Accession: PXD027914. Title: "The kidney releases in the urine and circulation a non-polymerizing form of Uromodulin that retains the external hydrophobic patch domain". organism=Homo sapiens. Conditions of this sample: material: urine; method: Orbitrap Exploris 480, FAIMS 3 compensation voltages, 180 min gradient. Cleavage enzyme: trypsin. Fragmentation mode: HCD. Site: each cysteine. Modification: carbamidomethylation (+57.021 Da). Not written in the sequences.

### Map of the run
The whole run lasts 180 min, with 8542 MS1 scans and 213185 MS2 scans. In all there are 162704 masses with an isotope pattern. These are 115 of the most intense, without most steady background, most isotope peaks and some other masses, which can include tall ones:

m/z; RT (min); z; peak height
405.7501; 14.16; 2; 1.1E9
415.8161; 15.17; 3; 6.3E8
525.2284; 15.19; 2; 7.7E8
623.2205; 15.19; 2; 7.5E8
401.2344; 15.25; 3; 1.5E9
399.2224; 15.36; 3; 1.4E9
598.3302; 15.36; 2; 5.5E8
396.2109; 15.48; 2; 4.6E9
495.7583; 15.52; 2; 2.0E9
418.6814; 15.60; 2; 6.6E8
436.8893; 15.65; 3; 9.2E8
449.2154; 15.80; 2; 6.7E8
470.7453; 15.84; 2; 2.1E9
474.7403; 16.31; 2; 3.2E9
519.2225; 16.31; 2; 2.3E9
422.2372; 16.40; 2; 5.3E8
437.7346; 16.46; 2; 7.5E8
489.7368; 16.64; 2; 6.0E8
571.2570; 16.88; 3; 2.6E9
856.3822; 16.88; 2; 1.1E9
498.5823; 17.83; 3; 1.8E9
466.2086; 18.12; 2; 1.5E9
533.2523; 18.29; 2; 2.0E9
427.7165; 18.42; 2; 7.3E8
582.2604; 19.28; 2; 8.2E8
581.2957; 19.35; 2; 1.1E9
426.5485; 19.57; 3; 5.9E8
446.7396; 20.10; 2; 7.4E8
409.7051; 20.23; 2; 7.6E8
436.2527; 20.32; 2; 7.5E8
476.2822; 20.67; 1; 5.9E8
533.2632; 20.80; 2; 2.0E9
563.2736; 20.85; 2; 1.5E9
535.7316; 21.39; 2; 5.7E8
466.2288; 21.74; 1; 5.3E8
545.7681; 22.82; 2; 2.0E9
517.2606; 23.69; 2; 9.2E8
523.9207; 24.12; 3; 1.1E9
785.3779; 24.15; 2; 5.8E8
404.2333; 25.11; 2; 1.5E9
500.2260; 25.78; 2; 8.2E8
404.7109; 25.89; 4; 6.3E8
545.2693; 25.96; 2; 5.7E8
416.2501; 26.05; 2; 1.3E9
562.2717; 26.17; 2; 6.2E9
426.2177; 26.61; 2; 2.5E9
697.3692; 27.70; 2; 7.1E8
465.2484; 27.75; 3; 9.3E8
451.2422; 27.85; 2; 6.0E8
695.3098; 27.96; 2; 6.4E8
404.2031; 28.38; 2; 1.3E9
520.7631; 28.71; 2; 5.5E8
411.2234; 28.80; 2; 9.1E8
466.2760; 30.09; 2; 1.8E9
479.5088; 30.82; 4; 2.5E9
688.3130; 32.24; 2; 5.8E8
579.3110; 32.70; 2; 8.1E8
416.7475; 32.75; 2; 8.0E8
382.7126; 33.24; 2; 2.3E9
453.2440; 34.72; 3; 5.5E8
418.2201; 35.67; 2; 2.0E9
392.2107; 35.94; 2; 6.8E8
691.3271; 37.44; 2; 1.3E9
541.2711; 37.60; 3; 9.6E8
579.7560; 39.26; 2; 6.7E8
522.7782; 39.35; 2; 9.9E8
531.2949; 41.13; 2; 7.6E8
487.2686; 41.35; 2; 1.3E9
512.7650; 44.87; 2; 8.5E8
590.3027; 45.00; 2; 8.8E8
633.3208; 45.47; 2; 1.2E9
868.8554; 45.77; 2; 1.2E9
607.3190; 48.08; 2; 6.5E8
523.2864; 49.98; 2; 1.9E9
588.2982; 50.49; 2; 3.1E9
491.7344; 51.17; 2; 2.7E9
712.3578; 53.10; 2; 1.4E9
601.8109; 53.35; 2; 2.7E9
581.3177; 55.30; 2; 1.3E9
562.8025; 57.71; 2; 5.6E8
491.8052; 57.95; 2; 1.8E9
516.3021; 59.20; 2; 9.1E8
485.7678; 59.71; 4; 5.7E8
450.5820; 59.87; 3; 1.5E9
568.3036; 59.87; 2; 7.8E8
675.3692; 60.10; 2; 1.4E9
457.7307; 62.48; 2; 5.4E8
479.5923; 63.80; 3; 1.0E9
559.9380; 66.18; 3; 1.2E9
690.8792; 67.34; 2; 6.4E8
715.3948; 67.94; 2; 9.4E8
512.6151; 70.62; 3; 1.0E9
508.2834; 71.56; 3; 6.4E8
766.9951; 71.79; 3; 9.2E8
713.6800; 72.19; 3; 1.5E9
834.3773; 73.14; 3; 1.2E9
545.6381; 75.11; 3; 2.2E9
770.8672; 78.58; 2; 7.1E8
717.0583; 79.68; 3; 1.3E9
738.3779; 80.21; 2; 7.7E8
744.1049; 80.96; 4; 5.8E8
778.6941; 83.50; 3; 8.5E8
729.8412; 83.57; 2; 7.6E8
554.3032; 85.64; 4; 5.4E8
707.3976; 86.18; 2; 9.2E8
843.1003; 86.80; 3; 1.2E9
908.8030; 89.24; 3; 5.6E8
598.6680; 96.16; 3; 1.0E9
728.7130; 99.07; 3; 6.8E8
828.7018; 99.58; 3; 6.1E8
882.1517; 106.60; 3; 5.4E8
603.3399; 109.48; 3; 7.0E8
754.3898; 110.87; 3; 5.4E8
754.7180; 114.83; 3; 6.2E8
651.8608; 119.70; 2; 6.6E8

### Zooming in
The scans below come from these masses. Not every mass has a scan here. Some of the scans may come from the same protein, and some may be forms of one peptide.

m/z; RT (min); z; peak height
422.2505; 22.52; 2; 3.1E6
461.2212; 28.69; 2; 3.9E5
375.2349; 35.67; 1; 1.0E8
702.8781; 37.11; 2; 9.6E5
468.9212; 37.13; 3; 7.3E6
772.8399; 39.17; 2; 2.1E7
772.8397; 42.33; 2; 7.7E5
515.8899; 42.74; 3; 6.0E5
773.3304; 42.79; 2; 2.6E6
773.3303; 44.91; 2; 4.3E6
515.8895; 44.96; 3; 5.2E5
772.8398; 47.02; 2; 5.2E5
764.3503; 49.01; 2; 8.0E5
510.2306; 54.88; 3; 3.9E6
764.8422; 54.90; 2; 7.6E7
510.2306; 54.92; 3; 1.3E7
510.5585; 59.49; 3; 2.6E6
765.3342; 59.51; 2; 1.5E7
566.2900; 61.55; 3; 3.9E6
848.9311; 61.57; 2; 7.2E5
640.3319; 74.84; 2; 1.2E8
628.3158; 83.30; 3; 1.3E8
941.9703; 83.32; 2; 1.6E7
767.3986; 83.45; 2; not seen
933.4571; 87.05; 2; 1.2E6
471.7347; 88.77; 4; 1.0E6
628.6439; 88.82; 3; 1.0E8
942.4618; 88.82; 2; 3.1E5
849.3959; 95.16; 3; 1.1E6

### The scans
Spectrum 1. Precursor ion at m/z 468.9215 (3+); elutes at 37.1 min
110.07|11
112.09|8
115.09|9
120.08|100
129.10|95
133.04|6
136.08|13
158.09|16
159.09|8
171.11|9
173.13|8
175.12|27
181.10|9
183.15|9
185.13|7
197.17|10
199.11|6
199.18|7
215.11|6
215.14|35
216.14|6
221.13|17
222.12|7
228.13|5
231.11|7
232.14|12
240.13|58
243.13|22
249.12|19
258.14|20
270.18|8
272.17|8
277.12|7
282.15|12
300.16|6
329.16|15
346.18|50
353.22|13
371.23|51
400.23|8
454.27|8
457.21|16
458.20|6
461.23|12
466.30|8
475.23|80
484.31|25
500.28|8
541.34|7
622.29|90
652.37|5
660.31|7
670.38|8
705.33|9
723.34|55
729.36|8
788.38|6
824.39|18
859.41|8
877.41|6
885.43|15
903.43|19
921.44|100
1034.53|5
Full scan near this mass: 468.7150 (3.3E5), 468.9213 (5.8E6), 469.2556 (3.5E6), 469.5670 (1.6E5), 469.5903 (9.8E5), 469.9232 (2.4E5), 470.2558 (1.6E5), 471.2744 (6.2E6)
Identified fragments: 175.12 is y1 +R | 232.14 is y2 +G | 346.18 is y3 +N | 475.23 is y4 +E | 622.29 is y5 +F | 723.34 is y6 +T | 824.39 is y7 +T | 921.44 is y8 +P | 461.23 is y8++ | 1034.53 is y9 +I | 243.13 is b2 +IE | 371.23 is b3 +K | 484.31 is b4 +I | 158.09 is y1-NH3 | 215.11 is y2-NH3 | 329.16 is y3-NH3 | 457.21 is y4-H2O | 458.20 is y4-NH3 | 705.33 is y6-H2O | 903.43 is y8-H2O | 353.22 is b3-H2O | 466.30 is b4-H2O | 215.14 is a2 | 171.11 is int PT-CO | 181.10 is int PT-H2O | 199.11 is int PT | 221.13 is int TF-CO | 231.11 is int TF-H2O | 240.13 is int EK-H2O | 249.12 is int TF | 258.14 is int EK | 277.12 is int FE | 282.15 is int PTT-H2O | 300.16 is int PTT | 112.09 is Imm-R-NH3 | 120.08 is Imm-F
Peptide: IEKIPTTFENGR
Reliability: 0.99
From: Apolipoprotein D (APOD, P05090)

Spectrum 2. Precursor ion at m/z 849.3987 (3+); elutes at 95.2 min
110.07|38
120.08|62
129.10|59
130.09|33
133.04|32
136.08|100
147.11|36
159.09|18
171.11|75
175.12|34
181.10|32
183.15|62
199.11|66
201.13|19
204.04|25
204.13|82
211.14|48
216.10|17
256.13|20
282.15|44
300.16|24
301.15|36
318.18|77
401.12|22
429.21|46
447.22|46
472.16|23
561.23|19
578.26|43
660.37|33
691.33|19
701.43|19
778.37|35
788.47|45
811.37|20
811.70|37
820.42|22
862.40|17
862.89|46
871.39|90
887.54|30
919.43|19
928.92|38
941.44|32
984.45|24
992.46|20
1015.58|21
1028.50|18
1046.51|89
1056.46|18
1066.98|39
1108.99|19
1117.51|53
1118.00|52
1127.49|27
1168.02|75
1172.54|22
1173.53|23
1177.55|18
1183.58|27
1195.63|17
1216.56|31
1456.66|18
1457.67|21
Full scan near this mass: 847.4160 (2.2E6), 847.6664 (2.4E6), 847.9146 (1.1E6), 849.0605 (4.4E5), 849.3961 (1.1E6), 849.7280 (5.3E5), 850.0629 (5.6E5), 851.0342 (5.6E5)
Identified fragments: 147.11 is y1 +K | 204.13 is y2 +G | 318.18 is y3 +N | 447.22 is y4 +E | 578.26 is y5 +M | 691.33 is y6 +L | 778.37 is y7 +S | 941.44 is y8 +Y | 1056.46 is y9 +N[Deamidated] | 1127.49 is y10 +A | 871.39 is y15++ | 211.14 is b2 +IP | 129.10 is y1-H2O | 130.09 is y1-NH3 | 301.15 is y3-NH3 | 429.21 is y4-H2O | 561.23 is y5-NH3 | 862.40 is y15-H2O++ | 862.89 is y15-NH3++ | 919.43 is y16-H2O++ | 984.45 is y17-NH3++ | 183.15 is a2 | 171.11 is int PT-CO | 181.10 is int PT-H2O | 199.11 is int PT | 201.13 is int SL | 282.15 is int PTT-H2O | 300.16 is int PTT | 120.08 is Imm-F | 133.04 is Imm-C(cam) | 136.08 is Imm-Y
Peptide: IPTTFENGRCIQAN[Deamidated]YSLMENGK with an M+2 precursor
Reliability: 0.85
From: Apolipoprotein D (APOD, P05090)

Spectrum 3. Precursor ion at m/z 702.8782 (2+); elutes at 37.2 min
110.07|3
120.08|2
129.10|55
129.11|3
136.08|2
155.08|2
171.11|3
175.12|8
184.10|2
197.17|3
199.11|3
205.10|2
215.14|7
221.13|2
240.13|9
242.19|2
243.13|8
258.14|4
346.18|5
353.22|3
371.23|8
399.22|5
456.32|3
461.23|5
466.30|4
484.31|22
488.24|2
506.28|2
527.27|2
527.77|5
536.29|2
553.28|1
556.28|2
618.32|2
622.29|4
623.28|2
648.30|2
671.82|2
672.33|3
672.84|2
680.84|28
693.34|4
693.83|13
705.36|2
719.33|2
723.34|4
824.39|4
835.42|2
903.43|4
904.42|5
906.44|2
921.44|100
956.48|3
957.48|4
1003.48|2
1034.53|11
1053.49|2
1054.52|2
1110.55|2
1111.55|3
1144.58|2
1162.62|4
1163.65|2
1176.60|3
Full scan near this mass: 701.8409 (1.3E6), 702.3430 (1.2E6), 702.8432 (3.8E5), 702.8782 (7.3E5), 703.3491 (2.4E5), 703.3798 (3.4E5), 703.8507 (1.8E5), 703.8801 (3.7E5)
Same neutral mass as scan 1, in a different charge state and at about the same time. Shared peaks include that scan's y1, y3, y5, y6, y7, y8, y8++ and y9.
Identified fragments: 175.12 is y1 +R | 346.18 is y3 +NG | 622.29 is y5 +FE | 723.34 is y6 +T | 824.39 is y7 +T | 921.44 is y8 +P | 461.23 is y8++ | 1034.53 is y9 +I | 1162.62 is y10 +K | 243.13 is b2 +IE | 371.23 is b3 +K | 484.31 is b4 +I | 903.43 is y8-H2O | 904.42 is y8-NH3 | 353.22 is b3-H2O | 466.30 is b4-H2O | 215.14 is a2 | 456.32 is a4 | 171.11 is int PT-CO | 199.11 is int PT | 240.13 is int EK-H2O | 258.14 is int EK | 120.08 is Imm-F | 129.11 is Imm-R
Peptide: IEKIPTTFENGR
Reliability: 0.99
From: Apolipoprotein D (APOD, P05090)

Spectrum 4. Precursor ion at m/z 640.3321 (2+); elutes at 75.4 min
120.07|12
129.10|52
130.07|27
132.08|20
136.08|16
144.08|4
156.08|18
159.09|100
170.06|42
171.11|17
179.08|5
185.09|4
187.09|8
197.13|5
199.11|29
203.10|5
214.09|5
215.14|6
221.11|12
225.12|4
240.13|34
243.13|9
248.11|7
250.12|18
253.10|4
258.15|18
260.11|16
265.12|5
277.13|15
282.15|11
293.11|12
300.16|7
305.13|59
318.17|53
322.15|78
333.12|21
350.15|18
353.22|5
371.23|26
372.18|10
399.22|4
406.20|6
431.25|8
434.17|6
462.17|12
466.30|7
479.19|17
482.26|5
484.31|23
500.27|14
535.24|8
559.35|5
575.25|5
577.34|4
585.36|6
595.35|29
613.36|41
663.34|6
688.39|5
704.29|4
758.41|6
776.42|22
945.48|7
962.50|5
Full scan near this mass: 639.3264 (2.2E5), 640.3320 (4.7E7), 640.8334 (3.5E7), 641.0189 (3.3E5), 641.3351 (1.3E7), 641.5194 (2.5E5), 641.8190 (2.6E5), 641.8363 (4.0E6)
Identified fragments: 120.07 is y1 +T | 221.11 is y2 +T | 318.17 is y3 +P | 431.25 is y4 +I | 559.35 is y5 +K | 688.39 is y6 +E | 350.15 is b2 +WY | 479.19 is b3 +E | 962.50 is b7 | 203.10 is y2-H2O | 300.16 is y3-H2O | 945.48 is b7-NH3 | 322.15 is a2 | 353.22 is int IEK-H2O | 371.23 is int IEK | 372.18 is int EIE | 406.20 is int YEI | 484.31 is int IEKI | 500.27 is int EIEK | 535.24 is int YEIE | 136.08 is Imm-Y | 159.09 is Imm-W
Peptide: WYEIEKIPTT
Reliability: 0.99
From: Apolipoprotein D (APOD, P05090)

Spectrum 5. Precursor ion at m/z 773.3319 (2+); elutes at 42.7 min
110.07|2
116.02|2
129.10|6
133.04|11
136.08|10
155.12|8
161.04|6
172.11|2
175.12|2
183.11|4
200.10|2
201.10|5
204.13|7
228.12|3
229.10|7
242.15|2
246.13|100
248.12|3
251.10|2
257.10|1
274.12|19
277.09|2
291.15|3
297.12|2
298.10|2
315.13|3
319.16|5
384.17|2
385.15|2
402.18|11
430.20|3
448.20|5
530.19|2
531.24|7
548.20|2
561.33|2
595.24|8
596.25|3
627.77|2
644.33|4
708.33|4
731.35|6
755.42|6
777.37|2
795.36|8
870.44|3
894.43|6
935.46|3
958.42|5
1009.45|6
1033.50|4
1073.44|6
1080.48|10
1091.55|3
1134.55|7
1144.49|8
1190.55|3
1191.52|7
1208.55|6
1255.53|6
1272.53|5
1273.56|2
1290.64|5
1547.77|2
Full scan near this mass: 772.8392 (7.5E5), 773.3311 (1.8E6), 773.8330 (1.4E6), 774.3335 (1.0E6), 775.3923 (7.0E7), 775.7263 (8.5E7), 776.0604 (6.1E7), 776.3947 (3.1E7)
Identified fragments: 204.13 is y2 +GK | 319.16 is y3 +N[Deamidated] | 448.20 is y4 +E | 595.24 is y5 +M[Oxidation] | 708.33 is y6 +L | 795.36 is y7 +S | 958.42 is y8 +Y | 1073.44 is y9 +N[Deamidated] | 1144.49 is y10 +A | 1272.53 is y11 +Q | 274.12 is b2 +CI | 402.18 is b3 +Q | 129.10 is y1-H2O | 430.20 is y4-H2O | 531.24 is y5-CH4SO | 644.33 is y6-CH4SO | 731.35 is y7-CH4SO | 1009.45 is y9-CH4SO | 1080.48 is y10-CH4SO | 1208.55 is y11-CH4SO | 1255.53 is y11-NH3 | 627.77 is y11-H2O++ | 384.17 is b3-H2O | 385.15 is b3-NH3 | 133.04 is a1 | 246.13 is a2 | 172.11 is int QA-CO | 200.10 is int QA | 242.15 is int IQ | 251.10 is int YS | 277.09 is int M[Oxidation]E | 315.13 is int QAN[Deamidated] | 136.08 is Imm-Y
Peptide: CIQAN[Deamidated]YSLM[Oxidation]EN[Deamidated]GK
Reliability: 0.99
From: Apolipoprotein D (APOD, P05090)

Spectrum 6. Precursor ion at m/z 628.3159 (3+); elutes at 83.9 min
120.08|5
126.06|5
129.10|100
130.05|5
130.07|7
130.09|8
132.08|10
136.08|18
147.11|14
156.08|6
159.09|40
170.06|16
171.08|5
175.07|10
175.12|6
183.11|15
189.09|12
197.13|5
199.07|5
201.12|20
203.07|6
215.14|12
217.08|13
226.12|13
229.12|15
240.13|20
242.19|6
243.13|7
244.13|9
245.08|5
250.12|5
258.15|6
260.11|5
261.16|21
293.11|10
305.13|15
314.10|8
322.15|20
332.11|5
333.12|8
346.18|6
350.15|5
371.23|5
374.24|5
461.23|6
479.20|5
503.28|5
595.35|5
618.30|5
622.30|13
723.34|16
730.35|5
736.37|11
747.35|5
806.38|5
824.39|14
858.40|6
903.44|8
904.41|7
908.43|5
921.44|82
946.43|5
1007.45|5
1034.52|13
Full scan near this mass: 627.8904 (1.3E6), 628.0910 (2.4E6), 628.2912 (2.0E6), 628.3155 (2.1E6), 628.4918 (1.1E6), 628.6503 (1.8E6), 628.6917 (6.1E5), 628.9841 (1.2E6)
Compared with scan 1, the neutral mass is about 478.18 Da heavier. Recurring here: scan 1's y1, y3, y5, y6, y7, y8, y8++ and y9.
Identified fragments: 175.12 is y1 +R | 346.18 is y3 +NG | 622.30 is y5 +FE | 723.34 is y6 +T | 824.39 is y7 +T | 921.44 is y8 +P | 461.23 is y8++ | 1034.52 is y9 +I | 350.15 is b2 +WY | 479.20 is b3 +E | 806.38 is y7-H2O | 903.44 is y8-H2O | 904.41 is y8-NH3 | 322.15 is a2 | 371.23 is int IEK | 120.08 is Imm-F | 136.08 is Imm-Y | 159.09 is Imm-W
Peptide: WYEIEKIPTTFENGR
Reliability: 0.99
From: Apolipoprotein D (APOD, P05090)

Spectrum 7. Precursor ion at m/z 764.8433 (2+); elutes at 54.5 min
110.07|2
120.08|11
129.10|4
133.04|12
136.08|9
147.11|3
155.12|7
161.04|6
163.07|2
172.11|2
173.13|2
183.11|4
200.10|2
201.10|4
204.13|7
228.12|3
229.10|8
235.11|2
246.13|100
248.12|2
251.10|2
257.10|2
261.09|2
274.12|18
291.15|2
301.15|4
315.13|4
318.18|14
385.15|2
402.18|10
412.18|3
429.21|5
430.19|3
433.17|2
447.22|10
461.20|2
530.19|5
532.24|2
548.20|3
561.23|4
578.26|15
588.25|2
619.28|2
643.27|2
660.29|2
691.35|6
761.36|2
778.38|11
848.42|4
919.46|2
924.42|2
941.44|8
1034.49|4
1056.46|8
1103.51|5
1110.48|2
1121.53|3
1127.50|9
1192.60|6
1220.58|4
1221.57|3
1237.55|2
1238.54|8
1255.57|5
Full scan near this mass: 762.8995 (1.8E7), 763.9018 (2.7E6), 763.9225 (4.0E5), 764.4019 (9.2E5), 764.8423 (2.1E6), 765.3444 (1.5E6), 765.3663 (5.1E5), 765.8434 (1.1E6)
Against scan 5, the neutral mass is about 16.98 Da lighter. The peaks in common include scan 5's b2, b3 and y2. Shifted by that mass: scan 5's y5 to 578.26, y6 to 691.35, y7 to 778.38, y8 to 941.44, y9 to 1056.46.
Identified fragments: 147.11 is y1 +K | 204.13 is y2 +G | 318.18 is y3 +N | 447.22 is y4 +E | 578.26 is y5 +M | 691.35 is y6 +L | 778.38 is y7 +S | 941.44 is y8 +Y | 1056.46 is y9 +N[Deamidated] | 1127.50 is y10 +A | 1255.57 is y11 +Q | 274.12 is b2 +CI | 402.18 is b3 +Q | 588.25 is b5 +AN[Deamidated] | 129.10 is y1-H2O | 301.15 is y3-NH3 | 429.21 is y4-H2O | 430.19 is y4-NH3 | 561.23 is y5-NH3 | 761.36 is y7-NH3 | 924.42 is y8-NH3 | 1110.48 is y10-NH3 | 1237.55 is y11-H2O | 1238.54 is y11-NH3 | 619.28 is y11-H2O++ | 385.15 is b3-NH3 | 133.04 is a1 | 246.13 is a2 | 172.11 is int QA-CO | 200.10 is int QA | 251.10 is int YS | 261.09 is int ME | 315.13 is int QAN[Deamidated] | 136.08 is Imm-Y
Peptide: CIQAN[Deamidated]YSLMENGK
Reliability: 0.99
From: Apolipoprotein D (APOD, P05090)

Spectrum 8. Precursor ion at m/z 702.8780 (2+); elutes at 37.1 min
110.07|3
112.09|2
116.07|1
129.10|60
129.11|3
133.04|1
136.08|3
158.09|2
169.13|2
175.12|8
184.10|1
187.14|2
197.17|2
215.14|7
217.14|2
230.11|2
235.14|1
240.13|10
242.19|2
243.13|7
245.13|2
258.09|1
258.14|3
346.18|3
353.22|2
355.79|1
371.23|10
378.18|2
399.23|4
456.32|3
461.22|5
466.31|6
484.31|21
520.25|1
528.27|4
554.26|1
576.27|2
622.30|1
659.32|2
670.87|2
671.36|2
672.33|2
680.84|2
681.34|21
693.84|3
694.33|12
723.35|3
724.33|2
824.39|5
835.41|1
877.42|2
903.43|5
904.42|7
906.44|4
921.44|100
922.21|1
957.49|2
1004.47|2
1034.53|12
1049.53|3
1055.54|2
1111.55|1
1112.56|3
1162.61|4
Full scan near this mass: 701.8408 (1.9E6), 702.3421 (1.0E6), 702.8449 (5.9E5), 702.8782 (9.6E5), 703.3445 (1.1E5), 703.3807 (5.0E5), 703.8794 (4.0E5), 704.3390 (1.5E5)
The same precursor as scan 3 and at about the same time. Recurring here: scan 3's y3, y5, y6, y7, y8, y8++, y9 and y10.
Identified fragments: 175.12 is y1 +R | 346.18 is y3 +NG | 622.30 is y5 +FE | 723.35 is y6 +T | 824.39 is y7 +T | 921.44 is y8 +P | 461.22 is y8++ | 1034.53 is y9 +I | 1162.61 is y10 +K | 243.13 is b2 +IE | 371.23 is b3 +K | 484.31 is b4 +I | 158.09 is y1-NH3 | 903.43 is y8-H2O | 904.42 is y8-NH3 | 353.22 is b3-H2O | 466.31 is b4-H2O | 215.14 is a2 | 456.32 is a4 | 240.13 is int EK-H2O | 242.19 is int KI | 258.14 is int EK | 576.27 is int PTTFE | 112.09 is Imm-R-NH3 | 129.11 is Imm-R
Peptide: IEKIPTTFENGR
Reliability: 0.99
From: Apolipoprotein D (APOD, P05090)

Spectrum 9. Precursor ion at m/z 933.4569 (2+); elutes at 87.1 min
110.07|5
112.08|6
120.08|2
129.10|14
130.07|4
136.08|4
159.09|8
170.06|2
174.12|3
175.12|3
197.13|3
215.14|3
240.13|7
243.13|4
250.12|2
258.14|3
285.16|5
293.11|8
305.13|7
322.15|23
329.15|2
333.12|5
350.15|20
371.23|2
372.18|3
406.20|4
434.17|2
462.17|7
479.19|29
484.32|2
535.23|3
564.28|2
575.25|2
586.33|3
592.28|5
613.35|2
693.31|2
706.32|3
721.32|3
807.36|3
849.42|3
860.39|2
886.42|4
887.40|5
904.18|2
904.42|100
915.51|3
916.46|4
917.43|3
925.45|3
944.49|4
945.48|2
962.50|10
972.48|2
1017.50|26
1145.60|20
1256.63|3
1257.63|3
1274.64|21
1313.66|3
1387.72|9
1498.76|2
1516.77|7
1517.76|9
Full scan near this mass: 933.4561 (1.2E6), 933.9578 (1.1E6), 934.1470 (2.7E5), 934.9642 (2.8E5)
Relative to scan 6, this peptide measures about 17.03 Da lighter. Shared peaks include scan 6's b2, b3 and y1. Moved by the same mass: scan 6's y3 to 329.15, y6 to 706.32, y7 to 807.36, y8 to 904.42, y9 to 1017.50.
Identified fragments: 175.12 is y1 +R | 329.15 is y3 +N[Ammonia-loss]G | 706.32 is y6 +TFE | 807.36 is y7 +T | 904.42 is y8 +P | 1017.50 is y9 +I | 1145.60 is y10 +K | 1274.64 is y11 +E | 1387.72 is y12 +I | 1516.77 is y13 +E | 350.15 is b2 +WY | 479.19 is b3 +E | 592.28 is b4 +I | 721.32 is b5 +E | 849.42 is b6 +K | 962.50 is b7 +I | 1256.63 is y11-H2O | 1257.63 is y11-NH3 | 1498.76 is y13-H2O | 944.49 is b7-H2O | 322.15 is a2 | 215.14 is int EI-CO | 240.13 is int EK-H2O | 243.13 is int EI | 258.14 is int EK | 293.11 is int YE | 371.23 is int IEK | 372.18 is int EIE | 406.20 is int YEI | 120.08 is Imm-F | 136.08 is Imm-Y | 159.09 is Imm-W
Peptide: WYEIEKIPTTFEN[Ammonia-loss]GR
Reliability: 0.70
From: Apolipoprotein D (APOD, P05090), if the peptide is right

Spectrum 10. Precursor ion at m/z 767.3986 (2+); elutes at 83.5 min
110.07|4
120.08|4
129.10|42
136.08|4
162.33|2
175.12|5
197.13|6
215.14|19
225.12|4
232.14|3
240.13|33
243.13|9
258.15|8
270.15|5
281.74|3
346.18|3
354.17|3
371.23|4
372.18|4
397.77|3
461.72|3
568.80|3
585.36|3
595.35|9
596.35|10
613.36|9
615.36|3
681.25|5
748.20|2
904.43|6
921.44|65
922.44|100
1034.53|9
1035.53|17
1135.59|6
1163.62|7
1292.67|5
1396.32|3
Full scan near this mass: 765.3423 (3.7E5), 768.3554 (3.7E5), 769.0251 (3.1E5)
Relative to scan 1, this peptide measures about 129.04 Da heavier. Recurring here: scan 1's y1, y2, y3, y8 and y9. Moved by the same mass: scan 1's b2 to 372.18 (b3 here), b4 to 613.36 (b5 here).
Identified fragments: 175.12 is y1 +R | 232.14 is y2 +G | 346.18 is y3 +N | 921.44 is y8 | 1034.53 is y9 +I | 243.13 is b2 +EI | 372.18 is b3 +E | 613.36 is b5 +KI | 904.43 is y8-NH3 | 225.12 is b2-H2O | 354.17 is b3-H2O | 595.35 is b5-H2O | 215.14 is a2 | 585.36 is a5 | 371.23 is int IEK | 120.08 is Imm-F
Peptide: EIEKIPTTFENGR
Reliability: 0.99
From: Apolipoprotein D (APOD, P05090)

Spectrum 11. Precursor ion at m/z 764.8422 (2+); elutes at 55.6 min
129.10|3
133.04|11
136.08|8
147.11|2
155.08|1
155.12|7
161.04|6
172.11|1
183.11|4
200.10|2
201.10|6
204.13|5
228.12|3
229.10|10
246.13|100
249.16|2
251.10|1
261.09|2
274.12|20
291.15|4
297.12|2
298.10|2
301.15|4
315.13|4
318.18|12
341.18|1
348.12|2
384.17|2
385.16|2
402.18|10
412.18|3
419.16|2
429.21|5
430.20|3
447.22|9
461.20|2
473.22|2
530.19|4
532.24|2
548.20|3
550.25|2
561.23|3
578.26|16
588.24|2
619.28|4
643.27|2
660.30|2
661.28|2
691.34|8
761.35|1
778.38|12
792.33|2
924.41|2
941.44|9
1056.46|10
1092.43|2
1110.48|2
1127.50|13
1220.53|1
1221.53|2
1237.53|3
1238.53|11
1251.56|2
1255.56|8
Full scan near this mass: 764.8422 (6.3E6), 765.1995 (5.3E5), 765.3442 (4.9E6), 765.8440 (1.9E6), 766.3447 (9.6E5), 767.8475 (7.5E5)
The same precursor as scan 7. Shared peaks include that scan's y4, y5, y6, y7, y8, y9, y10 and y11.
Identified fragments: 147.11 is y1 +K | 204.13 is y2 +G | 318.18 is y3 +N | 447.22 is y4 +E | 578.26 is y5 +M | 691.34 is y6 +L | 778.38 is y7 +S | 941.44 is y8 +Y | 1056.46 is y9 +N[Deamidated] | 1127.50 is y10 +A | 1255.56 is y11 +Q | 274.12 is b2 +CI | 402.18 is b3 +Q | 473.22 is b4 +A | 588.24 is b5 +N[Deamidated] | 129.10 is y1-H2O | 301.15 is y3-NH3 | 429.21 is y4-H2O | 561.23 is y5-NH3 | 761.35 is y7-NH3 | 924.41 is y8-NH3 | 1110.48 is y10-NH3 | 1238.53 is y11-NH3 | 619.28 is y11-H2O++ | 384.17 is b3-H2O | 385.16 is b3-NH3 | 133.04 is a1 | 246.13 is a2 | 172.11 is int QA-CO | 200.10 is int QA | 251.10 is int YS | 261.09 is int ME | 315.13 is int QAN[Deamidated] | 136.08 is Imm-Y
Peptide: CIQAN[Deamidated]YSLMENGK
Reliability: 0.99
From: Apolipoprotein D (APOD, P05090)

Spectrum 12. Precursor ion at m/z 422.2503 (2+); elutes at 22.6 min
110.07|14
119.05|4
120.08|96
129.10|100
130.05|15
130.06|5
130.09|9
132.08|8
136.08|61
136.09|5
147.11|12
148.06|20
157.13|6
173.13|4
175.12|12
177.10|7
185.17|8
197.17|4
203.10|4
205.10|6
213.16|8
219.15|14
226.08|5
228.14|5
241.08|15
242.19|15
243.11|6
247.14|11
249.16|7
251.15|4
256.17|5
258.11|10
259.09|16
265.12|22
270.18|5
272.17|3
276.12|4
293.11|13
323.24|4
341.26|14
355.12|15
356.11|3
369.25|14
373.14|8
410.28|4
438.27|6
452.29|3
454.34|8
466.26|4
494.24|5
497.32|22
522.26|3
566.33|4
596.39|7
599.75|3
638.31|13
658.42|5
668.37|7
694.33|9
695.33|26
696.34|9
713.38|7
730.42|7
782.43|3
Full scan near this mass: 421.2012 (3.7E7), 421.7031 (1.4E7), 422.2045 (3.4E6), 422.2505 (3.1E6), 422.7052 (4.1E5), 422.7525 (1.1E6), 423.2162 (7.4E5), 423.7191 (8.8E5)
Identified fragments: 148.06 is y1 +E | 276.12 is y2 +Q | 730.42 is y6 | 242.19 is b2 +IK | 341.26 is b3 +V | 454.34 is b4 +L | 130.05 is y1-H2O | 258.11 is y2-H2O | 259.09 is y2-NH3 | 373.14 is y3-NH3 | 713.38 is y6-NH3 | 323.24 is b3-H2O
Peptide: IKVLNQE
Reliability: 0.99
From: Apolipoprotein D (APOD, P05090)

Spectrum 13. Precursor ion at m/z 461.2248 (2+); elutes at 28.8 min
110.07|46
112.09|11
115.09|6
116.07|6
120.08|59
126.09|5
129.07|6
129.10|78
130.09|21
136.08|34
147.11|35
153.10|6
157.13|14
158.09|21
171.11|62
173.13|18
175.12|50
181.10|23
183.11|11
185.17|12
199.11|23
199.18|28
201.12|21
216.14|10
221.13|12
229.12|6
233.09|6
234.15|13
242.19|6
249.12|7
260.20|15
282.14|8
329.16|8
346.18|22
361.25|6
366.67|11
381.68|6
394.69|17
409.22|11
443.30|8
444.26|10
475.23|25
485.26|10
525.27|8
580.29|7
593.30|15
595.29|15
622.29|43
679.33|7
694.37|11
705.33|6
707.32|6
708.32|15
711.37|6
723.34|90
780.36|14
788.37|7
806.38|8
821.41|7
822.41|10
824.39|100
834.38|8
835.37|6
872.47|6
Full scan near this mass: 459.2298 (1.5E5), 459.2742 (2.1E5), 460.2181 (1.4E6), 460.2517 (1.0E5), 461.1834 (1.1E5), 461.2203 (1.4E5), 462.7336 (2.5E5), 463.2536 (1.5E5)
Relative to scan 8, this peptide measures about 483.31 Da lighter. Recurring here: that scan's y1, y3, y5, y6 and y7.
Identified fragments: 175.12 is y1 +R | 346.18 is y3 +NG | 475.23 is y4 +E | 622.29 is y5 +F | 723.34 is y6 +T | 824.39 is y7 +T | 199.11 is b2 +PT | 158.09 is y1-NH3 | 329.16 is y3-NH3 | 705.33 is y6-H2O | 806.38 is y7-H2O | 181.10 is b2-H2O | 282.14 is b3-H2O | 171.11 is a2 | 221.13 is int TF-CO | 249.12 is int TF | 112.09 is Imm-R-NH3 | 120.08 is Imm-F
Peptide: PTTFENGR
Reliability: 0.99
From: Apolipoprotein D (APOD, P05090)

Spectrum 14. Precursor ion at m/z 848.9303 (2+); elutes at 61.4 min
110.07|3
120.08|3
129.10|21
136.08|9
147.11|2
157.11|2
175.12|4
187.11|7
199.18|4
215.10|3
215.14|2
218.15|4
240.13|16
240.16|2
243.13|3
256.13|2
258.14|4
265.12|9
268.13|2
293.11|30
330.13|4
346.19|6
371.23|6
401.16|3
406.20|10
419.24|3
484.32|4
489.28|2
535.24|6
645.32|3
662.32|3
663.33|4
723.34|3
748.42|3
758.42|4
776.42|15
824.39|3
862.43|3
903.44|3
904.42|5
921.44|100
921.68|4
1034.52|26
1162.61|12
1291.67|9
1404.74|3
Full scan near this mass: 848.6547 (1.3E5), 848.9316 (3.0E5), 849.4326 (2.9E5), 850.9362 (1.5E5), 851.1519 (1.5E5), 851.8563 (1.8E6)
Compared with scan 10, this peptide measures about 163.06 Da heavier. Shared peaks include scan 10's y1, y3, y8 and y9. Moved by the same mass: scan 10's b2 to 406.20 (b3 here), b3 to 535.24 (b4 here), b5 to 776.42 (b6 here).
Identified fragments: 175.12 is y1 +R | 346.19 is y3 +NG | 723.34 is y6 +TFE | 824.39 is y7 +T | 921.44 is y8 +P | 1034.52 is y9 +I | 1162.61 is y10 +K | 1291.67 is y11 +E | 1404.74 is y12 +I | 293.11 is b2 +YE | 406.20 is b3 +I | 535.24 is b4 +E | 663.33 is b5 +K | 776.42 is b6 +I | 157.11 is y1-H2O | 903.44 is y8-H2O | 904.42 is y8-NH3 | 645.32 is b5-H2O | 758.42 is b6-H2O | 265.12 is a2 | 748.42 is a6 | 215.14 is int EI-CO | 240.13 is int EK-H2O | 243.13 is int EI | 258.14 is int EK | 371.23 is int IEK | 484.32 is int IEKI | 120.08 is Imm-F | 136.08 is Imm-Y
Peptide: YEIEKIPTTFENGR
Reliability: 0.99
From: Apolipoprotein D (APOD, P05090)

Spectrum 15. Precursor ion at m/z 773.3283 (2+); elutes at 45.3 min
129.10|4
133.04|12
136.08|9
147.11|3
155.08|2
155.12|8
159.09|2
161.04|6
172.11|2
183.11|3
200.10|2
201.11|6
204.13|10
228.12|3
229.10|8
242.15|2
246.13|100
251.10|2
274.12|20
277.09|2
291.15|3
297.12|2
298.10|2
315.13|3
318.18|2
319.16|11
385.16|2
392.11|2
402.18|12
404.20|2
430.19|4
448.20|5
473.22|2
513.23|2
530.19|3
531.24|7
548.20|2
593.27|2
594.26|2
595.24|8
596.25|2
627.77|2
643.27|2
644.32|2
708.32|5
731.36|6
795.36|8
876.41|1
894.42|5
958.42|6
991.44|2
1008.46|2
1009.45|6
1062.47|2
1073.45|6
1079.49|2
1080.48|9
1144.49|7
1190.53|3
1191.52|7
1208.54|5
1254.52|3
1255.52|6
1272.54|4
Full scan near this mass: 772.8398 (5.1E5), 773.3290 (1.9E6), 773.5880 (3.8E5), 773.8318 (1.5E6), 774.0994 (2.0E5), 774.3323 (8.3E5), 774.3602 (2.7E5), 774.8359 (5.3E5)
The same precursor as scan 5, but 3 min later. Recurring here: scan 5's y4, y5, y6, y7, y8, y9, y10 and y11.
Identified fragments: 147.11 is y1 +K | 204.13 is y2 +G | 319.16 is y3 +N[Deamidated] | 448.20 is y4 +E | 595.24 is y5 +M[Oxidation] | 708.32 is y6 +L | 795.36 is y7 +S | 958.42 is y8 +Y | 1073.45 is y9 +N[Deamidated] | 1144.49 is y10 +A | 1272.54 is y11 +Q | 274.12 is b2 +CI | 402.18 is b3 +Q | 473.22 is b4 +A | 129.10 is y1-H2O | 430.19 is y4-H2O | 644.32 is y6-CH4SO | 731.36 is y7-CH4SO | 894.42 is y8-CH4SO | 1009.45 is y9-CH4SO | 1080.48 is y10-CH4SO | 1208.54 is y11-CH4SO | 1254.52 is y11-H2O | 1255.52 is y11-NH3 | 627.77 is y11-H2O++ | 385.16 is b3-NH3 | 133.04 is a1 | 246.13 is a2 | 172.11 is int QA-CO | 200.10 is int QA | 242.15 is int IQ | 251.10 is int YS | 277.09 is int M[Oxidation]E | 315.13 is int QAN[Deamidated] | 392.11 is int M[Oxidation]EN[Deamidated] | 136.08 is Imm-Y
Peptide: CIQAN[Deamidated]YSLM[Oxidation]EN[Deamidated]GK
Reliability: 0.99
From: Apolipoprotein D (APOD, P05090)

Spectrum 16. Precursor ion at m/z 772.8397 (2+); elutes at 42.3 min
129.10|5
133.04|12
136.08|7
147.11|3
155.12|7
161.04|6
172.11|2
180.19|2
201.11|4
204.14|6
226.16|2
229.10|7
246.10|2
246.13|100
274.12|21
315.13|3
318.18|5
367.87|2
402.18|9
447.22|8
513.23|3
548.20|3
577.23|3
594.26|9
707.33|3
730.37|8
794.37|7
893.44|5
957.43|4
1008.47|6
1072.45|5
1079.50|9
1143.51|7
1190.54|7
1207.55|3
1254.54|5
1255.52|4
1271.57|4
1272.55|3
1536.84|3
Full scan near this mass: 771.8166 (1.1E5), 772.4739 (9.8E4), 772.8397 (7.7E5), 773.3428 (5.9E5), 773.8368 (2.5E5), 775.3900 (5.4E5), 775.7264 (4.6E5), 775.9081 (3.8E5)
Against scan 15, this peptide measures about 0.98 Da lighter. Shared peaks include that scan's b2, b3, y1 and y2. Moved by the same mass: scan 15's y3 to 318.18, y4 to 447.22, y5 to 594.26, y6 to 707.33, y7 to 794.37.
Identified fragments: 147.11 is y1 +K | 204.14 is y2 +G | 318.18 is y3 +N | 447.22 is y4 +E | 594.26 is y5 +M[Oxidation] | 707.33 is y6 +L | 794.37 is y7 +S | 957.43 is y8 +Y | 1072.45 is y9 +N[Deamidated] | 1143.51 is y10 +A | 1271.57 is y11 +Q | 274.12 is b2 +CI | 402.18 is b3 +Q | 129.10 is y1-H2O | 577.23 is y5-NH3 | 730.37 is y7-CH4SO | 893.44 is y8-CH4SO | 1008.47 is y9-CH4SO | 1079.50 is y10-CH4SO | 1207.55 is y11-CH4SO | 1254.54 is y11-NH3 | 133.04 is a1 | 246.13 is a2 | 315.13 is int QAN[Deamidated] | 136.08 is Imm-Y
Peptide: CIQAN[Deamidated]YSLM[Oxidation]ENGK
Reliability: 0.99
From: Apolipoprotein D (APOD, P05090)

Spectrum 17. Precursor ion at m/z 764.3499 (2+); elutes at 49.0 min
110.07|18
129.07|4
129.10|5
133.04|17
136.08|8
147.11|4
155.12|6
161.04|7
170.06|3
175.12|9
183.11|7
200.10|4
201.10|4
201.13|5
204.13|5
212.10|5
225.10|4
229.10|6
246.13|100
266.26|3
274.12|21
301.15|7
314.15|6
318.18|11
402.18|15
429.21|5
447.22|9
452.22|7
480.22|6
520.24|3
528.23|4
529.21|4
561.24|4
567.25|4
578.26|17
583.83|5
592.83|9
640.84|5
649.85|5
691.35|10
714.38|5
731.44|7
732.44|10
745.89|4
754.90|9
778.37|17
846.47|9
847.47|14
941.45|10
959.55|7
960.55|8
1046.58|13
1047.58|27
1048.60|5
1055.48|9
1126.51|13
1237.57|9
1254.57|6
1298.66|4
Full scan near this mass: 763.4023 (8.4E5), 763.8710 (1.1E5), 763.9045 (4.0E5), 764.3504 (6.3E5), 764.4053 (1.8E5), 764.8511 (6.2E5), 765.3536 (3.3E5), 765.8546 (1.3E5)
Relative to scan 11, this peptide measures about 0.98 Da lighter. Recurring here: that scan's y1, y2, y3, y4, y5, y6, y7 and y8. Shifted by that mass: that scan's y9 to 1055.48, y10 to 1126.51, y11 to 1254.57.
Identified fragments: 147.11 is y1 +K | 204.13 is y2 +G | 318.18 is y3 +N | 447.22 is y4 +E | 578.26 is y5 +M | 691.35 is y6 +L | 778.37 is y7 +S | 941.45 is y8 +Y | 1055.48 is y9 +N | 1126.51 is y10 +A | 1254.57 is y11 +Q | 274.12 is b2 +CI | 402.18 is b3 +Q | 129.10 is y1-H2O | 301.15 is y3-NH3 | 429.21 is y4-H2O | 561.24 is y5-NH3 | 1237.57 is y11-NH3 | 133.04 is a1 | 246.13 is a2 | 183.11 is int SL-H2O | 200.10 is int QA | 201.13 is int SL | 314.15 is int QAN | 136.08 is Imm-Y
Peptide: CIQANYSLMENGK
Reliability: 0.99
From: Apolipoprotein D (APOD, P05090)

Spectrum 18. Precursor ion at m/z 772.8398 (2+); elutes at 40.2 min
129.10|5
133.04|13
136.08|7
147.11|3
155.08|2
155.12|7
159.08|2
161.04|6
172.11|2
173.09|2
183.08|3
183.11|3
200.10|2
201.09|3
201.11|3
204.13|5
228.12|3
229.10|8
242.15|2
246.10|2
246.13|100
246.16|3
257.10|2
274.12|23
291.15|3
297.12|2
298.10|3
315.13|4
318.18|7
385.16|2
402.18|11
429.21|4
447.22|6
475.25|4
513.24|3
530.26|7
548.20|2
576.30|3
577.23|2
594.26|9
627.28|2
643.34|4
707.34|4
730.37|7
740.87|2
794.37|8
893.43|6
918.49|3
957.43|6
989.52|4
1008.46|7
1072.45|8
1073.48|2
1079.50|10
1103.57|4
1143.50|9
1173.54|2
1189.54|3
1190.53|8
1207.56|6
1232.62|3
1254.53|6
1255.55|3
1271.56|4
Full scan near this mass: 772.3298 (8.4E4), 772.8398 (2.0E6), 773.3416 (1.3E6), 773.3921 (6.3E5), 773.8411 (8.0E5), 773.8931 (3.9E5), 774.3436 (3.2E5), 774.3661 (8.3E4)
Same precursor as scan 16, but 2 min earlier. The peaks in common include scan 16's y3, y4, y5, y6, y7, y8, y10 and y11.
Identified fragments: 147.11 is y1 +K | 204.13 is y2 +G | 318.18 is y3 +N | 447.22 is y4 +E | 594.26 is y5 +M[Oxidation] | 707.34 is y6 +L | 794.37 is y7 +S | 957.43 is y8 +Y | 1143.50 is y10 +AN[Deamidated] | 1271.56 is y11 +Q | 274.12 is b2 +CI | 402.18 is b3 +Q | 129.10 is y1-H2O | 429.21 is y4-H2O | 577.23 is y5-NH3 | 643.34 is y6-CH4SO | 730.37 is y7-CH4SO | 893.43 is y8-CH4SO | 1008.46 is y9-CH4SO | 1079.50 is y10-CH4SO | 1207.56 is y11-CH4SO | 1254.53 is y11-NH3 | 627.28 is y11-H2O++ | 385.16 is b3-NH3 | 133.04 is a1 | 246.13 is a2 | 172.11 is int QA-CO | 200.10 is int QA | 242.15 is int IQ | 315.13 is int QAN[Deamidated] | 136.08 is Imm-Y
Peptide: CIQAN[Deamidated]YSLM[Oxidation]ENGK
Reliability: 0.99
From: Apolipoprotein D (APOD, P05090)

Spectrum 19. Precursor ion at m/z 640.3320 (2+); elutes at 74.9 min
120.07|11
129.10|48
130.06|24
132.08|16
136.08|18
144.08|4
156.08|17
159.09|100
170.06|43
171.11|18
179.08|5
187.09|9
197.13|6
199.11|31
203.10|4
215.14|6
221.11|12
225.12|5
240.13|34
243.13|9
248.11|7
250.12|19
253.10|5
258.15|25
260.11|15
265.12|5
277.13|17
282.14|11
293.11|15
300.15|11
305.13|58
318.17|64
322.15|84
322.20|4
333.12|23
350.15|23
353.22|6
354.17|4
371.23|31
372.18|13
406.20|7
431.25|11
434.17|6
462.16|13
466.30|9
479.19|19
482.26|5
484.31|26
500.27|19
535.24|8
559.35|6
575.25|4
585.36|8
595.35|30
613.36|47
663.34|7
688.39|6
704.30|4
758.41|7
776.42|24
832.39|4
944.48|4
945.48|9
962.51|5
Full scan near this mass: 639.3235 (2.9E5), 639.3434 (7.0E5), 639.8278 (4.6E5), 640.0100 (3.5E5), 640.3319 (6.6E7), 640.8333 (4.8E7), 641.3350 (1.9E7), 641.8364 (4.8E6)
Same precursor as scan 4. Recurring here: scan 4's b3, b7, y1, y2, y3, y4, y5 and y6.
Identified fragments: 120.07 is y1 +T | 221.11 is y2 +T | 318.17 is y3 +P | 431.25 is y4 +I | 559.35 is y5 +K | 688.39 is y6 +E | 350.15 is b2 +WY | 479.19 is b3 +E | 962.51 is b7 | 203.10 is y2-H2O | 300.15 is y3-H2O | 832.39 is b6-NH3 | 944.48 is b7-H2O | 945.48 is b7-NH3 | 322.15 is a2 | 353.22 is int IEK-H2O | 354.17 is int EIE-H2O | 371.23 is int IEK | 372.18 is int EIE | 406.20 is int YEI | 484.31 is int IEKI | 500.27 is int EIEK | 535.24 is int YEIE | 136.08 is Imm-Y | 159.09 is Imm-W
Peptide: WYEIEKIPTT
Reliability: 0.99
From: Apolipoprotein D (APOD, P05090)

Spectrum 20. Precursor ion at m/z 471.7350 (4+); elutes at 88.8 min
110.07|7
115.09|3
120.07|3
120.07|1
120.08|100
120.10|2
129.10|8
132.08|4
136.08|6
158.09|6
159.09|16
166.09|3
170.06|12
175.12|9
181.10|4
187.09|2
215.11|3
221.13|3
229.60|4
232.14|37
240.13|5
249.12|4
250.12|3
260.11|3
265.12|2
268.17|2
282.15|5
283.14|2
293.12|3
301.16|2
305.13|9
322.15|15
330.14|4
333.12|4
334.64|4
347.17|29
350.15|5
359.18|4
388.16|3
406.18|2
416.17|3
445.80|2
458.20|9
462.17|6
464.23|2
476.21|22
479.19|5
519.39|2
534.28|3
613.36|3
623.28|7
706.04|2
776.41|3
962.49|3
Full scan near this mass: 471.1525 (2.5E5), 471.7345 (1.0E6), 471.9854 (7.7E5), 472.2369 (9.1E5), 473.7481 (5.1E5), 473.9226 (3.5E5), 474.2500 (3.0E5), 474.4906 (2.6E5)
Relative to scan 6, the neutral mass is about 0.99 Da heavier. The peaks in common include scan 6's b2, b3 and y1. Moved by the same mass: that scan's y3 to 347.17, y5 to 623.28.
Identified fragments: 175.12 is y1 +R | 232.14 is y2 +G | 347.17 is y3 +N[Deamidated] | 476.21 is y4 +E | 623.28 is y5 +F | 350.15 is b2 +WY | 479.19 is b3 +E | 962.49 is b7 | 158.09 is y1-NH3 | 215.11 is y2-NH3 | 330.14 is y3-NH3 | 458.20 is y4-H2O | 229.60 is y4-H2O++ | 322.15 is a2 | 221.13 is int TF-CO | 249.12 is int TF | 265.12 is int YE-CO | 293.12 is int YE | 120.08 is Imm-F | 136.08 is Imm-Y | 159.09 is Imm-W
Peptide: WYEIEKIPTTFEN[Deamidated]GR
Reliability: 0.99
From: Apolipoprotein D (APOD, P05090)

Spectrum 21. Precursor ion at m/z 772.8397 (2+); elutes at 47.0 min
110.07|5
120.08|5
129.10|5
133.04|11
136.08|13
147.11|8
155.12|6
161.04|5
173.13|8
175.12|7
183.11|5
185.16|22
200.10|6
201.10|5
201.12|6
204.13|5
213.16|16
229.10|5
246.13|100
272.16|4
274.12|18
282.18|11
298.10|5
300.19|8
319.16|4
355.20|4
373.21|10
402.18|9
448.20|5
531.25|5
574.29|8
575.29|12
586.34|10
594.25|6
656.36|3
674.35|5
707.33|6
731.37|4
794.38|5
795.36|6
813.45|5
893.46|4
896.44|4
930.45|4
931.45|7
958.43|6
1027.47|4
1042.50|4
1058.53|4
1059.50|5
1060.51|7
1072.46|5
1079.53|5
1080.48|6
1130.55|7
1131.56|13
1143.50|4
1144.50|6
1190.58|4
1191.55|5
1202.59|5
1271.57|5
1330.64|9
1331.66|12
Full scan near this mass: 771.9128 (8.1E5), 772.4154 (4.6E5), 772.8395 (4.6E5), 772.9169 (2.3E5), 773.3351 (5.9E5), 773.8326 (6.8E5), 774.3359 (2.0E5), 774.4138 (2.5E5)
Same precursor as scan 16, but 5 min later. A modification may sit on another residue here, which would move the fragments between the two sites. Recurring here: scan 16's b2, b3, y1, y2, y9, y10 and y11.
Identified fragments: 147.11 is y1 +K | 204.13 is y2 +G | 319.16 is y3 +N[Deamidated] | 448.20 is y4 +E | 795.36 is y7 +SLM[Oxidation] | 958.43 is y8 +Y | 1072.46 is y9 +N | 1143.50 is y10 +A | 1271.57 is y11 +Q | 274.12 is b2 +CI | 402.18 is b3 +Q | 129.10 is y1-H2O | 133.04 is a1 | 246.13 is a2 | 136.08 is Imm-Y
Peptide: CIQANYSLM[Oxidation]EN[Deamidated]GK
Reliability: 0.85
From: Apolipoprotein D (APOD, P05090)

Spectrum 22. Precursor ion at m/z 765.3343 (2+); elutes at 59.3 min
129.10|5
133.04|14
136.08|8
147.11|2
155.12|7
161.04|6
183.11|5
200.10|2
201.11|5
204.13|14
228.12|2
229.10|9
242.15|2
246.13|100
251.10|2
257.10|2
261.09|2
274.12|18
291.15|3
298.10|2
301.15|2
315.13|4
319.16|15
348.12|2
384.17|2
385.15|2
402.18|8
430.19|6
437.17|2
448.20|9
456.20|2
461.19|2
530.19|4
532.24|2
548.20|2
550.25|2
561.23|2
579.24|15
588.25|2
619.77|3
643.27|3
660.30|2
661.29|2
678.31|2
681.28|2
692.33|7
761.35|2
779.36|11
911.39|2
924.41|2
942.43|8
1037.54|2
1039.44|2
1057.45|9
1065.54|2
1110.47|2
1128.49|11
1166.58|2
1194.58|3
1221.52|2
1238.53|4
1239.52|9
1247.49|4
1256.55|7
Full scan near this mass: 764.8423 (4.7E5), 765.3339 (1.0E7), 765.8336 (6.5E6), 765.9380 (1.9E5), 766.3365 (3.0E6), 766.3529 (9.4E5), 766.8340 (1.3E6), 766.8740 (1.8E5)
Compared with scan 7, this peptide measures about 0.98 Da heavier. The peaks in common include scan 7's b2, b3, b5, y1 and y2. Moved by the same mass: that scan's y3 to 319.16, y4 to 448.20, y5 to 579.24, y6 to 692.33, y7 to 779.36.
Identified fragments: 147.11 is y1 +K | 204.13 is y2 +G | 319.16 is y3 +N[Deamidated] | 448.20 is y4 +E | 579.24 is y5 +M | 692.33 is y6 +L | 779.36 is y7 +S | 942.43 is y8 +Y | 1057.45 is y9 +N[Deamidated] | 1128.49 is y10 +A | 1256.55 is y11 +Q | 274.12 is b2 +CI | 402.18 is b3 +Q | 588.25 is b5 +AN[Deamidated] | 129.10 is y1-H2O | 301.15 is y3-H2O | 430.19 is y4-H2O | 561.23 is y5-H2O | 761.35 is y7-H2O | 924.41 is y8-H2O | 1039.44 is y9-H2O | 1110.47 is y10-H2O | 1238.53 is y11-H2O | 1239.52 is y11-NH3 | 619.77 is y11-H2O++ | 384.17 is b3-H2O | 385.15 is b3-NH3 | 133.04 is a1 | 246.13 is a2 | 200.10 is int QA | 242.15 is int IQ | 251.10 is int YS | 261.09 is int ME | 315.13 is int QAN[Deamidated] | 437.17 is int AN[Deamidated]YS | 136.08 is Imm-Y
Peptide: CIQAN[Deamidated]YSLMEN[Deamidated]GK
Reliability: 0.99
From: Apolipoprotein D (APOD, P05090)

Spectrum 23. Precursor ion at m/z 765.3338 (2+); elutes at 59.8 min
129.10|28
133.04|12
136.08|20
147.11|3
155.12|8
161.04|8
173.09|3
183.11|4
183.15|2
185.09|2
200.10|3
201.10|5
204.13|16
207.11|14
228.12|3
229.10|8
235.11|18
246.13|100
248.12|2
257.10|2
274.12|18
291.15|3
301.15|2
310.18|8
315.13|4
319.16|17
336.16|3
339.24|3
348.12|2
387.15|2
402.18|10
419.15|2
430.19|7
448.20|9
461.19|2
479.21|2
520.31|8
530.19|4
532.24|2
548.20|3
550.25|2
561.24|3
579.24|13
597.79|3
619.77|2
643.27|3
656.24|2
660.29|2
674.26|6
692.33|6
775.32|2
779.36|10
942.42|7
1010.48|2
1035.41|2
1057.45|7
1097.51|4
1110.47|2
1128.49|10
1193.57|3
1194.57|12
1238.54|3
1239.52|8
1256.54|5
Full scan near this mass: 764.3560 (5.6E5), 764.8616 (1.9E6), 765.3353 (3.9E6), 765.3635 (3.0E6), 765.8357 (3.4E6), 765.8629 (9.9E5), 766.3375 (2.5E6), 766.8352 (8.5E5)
The same precursor as scan 22. The peaks in common include scan 22's y4, y5, y6, y7, y8, y9, y10 and y11.
Identified fragments: 147.11 is y1 +K | 204.13 is y2 +G | 319.16 is y3 +N[Deamidated] | 448.20 is y4 +E | 579.24 is y5 +M | 692.33 is y6 +L | 779.36 is y7 +S | 942.42 is y8 +Y | 1057.45 is y9 +N[Deamidated] | 1128.49 is y10 +A | 1256.54 is y11 +Q | 274.12 is b2 +CI | 402.18 is b3 +Q | 129.10 is y1-H2O | 301.15 is y3-H2O | 430.19 is y4-H2O | 561.24 is y5-H2O | 1110.47 is y10-H2O | 1238.54 is y11-H2O | 1239.52 is y11-NH3 | 619.77 is y11-H2O++ | 133.04 is a1 | 246.13 is a2 | 200.10 is int QA | 315.13 is int QAN[Deamidated] | 479.21 is int N[Deamidated]YSL | 136.08 is Imm-Y
Peptide: CIQAN[Deamidated]YSLMEN[Deamidated]GK
Reliability: 0.99
From: Apolipoprotein D (APOD, P05090)

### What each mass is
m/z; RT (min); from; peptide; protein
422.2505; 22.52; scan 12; IKVLNQE; APOD
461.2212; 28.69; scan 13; PTTFENGR; APOD
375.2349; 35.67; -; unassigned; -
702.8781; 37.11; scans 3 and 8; IEKIPTTFENGR; APOD
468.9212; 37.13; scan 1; IEKIPTTFENGR; APOD
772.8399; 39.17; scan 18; CIQAN[Deamidated]YSLM[Oxidation]ENGK; APOD
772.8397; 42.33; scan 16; CIQAN[Deamidated]YSLM[Oxidation]ENGK; APOD
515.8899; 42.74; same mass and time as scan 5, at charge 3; CIQAN[Deamidated]YSLM[Oxidation]EN[Deamidated]GK; APOD
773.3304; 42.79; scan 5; CIQAN[Deamidated]YSLM[Oxidation]EN[Deamidated]GK; APOD
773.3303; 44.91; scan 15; CIQAN[Deamidated]YSLM[Oxidation]EN[Deamidated]GK; APOD
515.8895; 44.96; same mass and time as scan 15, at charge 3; CIQAN[Deamidated]YSLM[Oxidation]EN[Deamidated]GK; APOD
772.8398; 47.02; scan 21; CIQANYSLM[Oxidation]EN[Deamidated]GK; APOD
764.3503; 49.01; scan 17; CIQANYSLMENGK; APOD
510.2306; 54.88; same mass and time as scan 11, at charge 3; CIQAN[Deamidated]YSLMENGK; APOD
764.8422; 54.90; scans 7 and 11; CIQAN[Deamidated]YSLMENGK; APOD
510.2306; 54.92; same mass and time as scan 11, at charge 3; CIQAN[Deamidated]YSLMENGK; APOD
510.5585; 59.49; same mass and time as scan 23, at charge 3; CIQAN[Deamidated]YSLMEN[Deamidated]GK; APOD
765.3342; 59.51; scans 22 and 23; CIQAN[Deamidated]YSLMEN[Deamidated]GK; APOD
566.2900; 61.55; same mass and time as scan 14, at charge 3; YEIEKIPTTFENGR; APOD
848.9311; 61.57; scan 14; YEIEKIPTTFENGR; APOD
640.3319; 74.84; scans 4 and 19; WYEIEKIPTT; APOD
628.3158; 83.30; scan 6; WYEIEKIPTTFENGR; APOD
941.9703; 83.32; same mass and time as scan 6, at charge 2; WYEIEKIPTTFENGR; APOD
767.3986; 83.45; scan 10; EIEKIPTTFENGR; APOD
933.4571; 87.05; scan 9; WYEIEKIPTTFEN[Ammonia-loss]GR (uncertain); APOD, if the peptide is right
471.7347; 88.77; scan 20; WYEIEKIPTTFEN[Deamidated]GR; APOD
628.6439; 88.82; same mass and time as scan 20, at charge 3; WYEIEKIPTTFEN[Deamidated]GR; APOD
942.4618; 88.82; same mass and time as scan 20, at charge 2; WYEIEKIPTTFEN[Deamidated]GR; APOD
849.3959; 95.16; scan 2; IPTTFENGRCIQAN[Deamidated]YSLMENGK with an M+2 precursor; APOD

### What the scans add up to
- Scans 1, 2, 3, 4, 5, 6, 7, 8, 10, 11, 12, 13, 14, 15, 16, 17, 18, 19, 20, 21, 22 and 23: 9 peptides of Apolipoprotein D (APOD, P05090). These scans cover residues 46-80 of its 189 residues. Scan 9 may belong here too.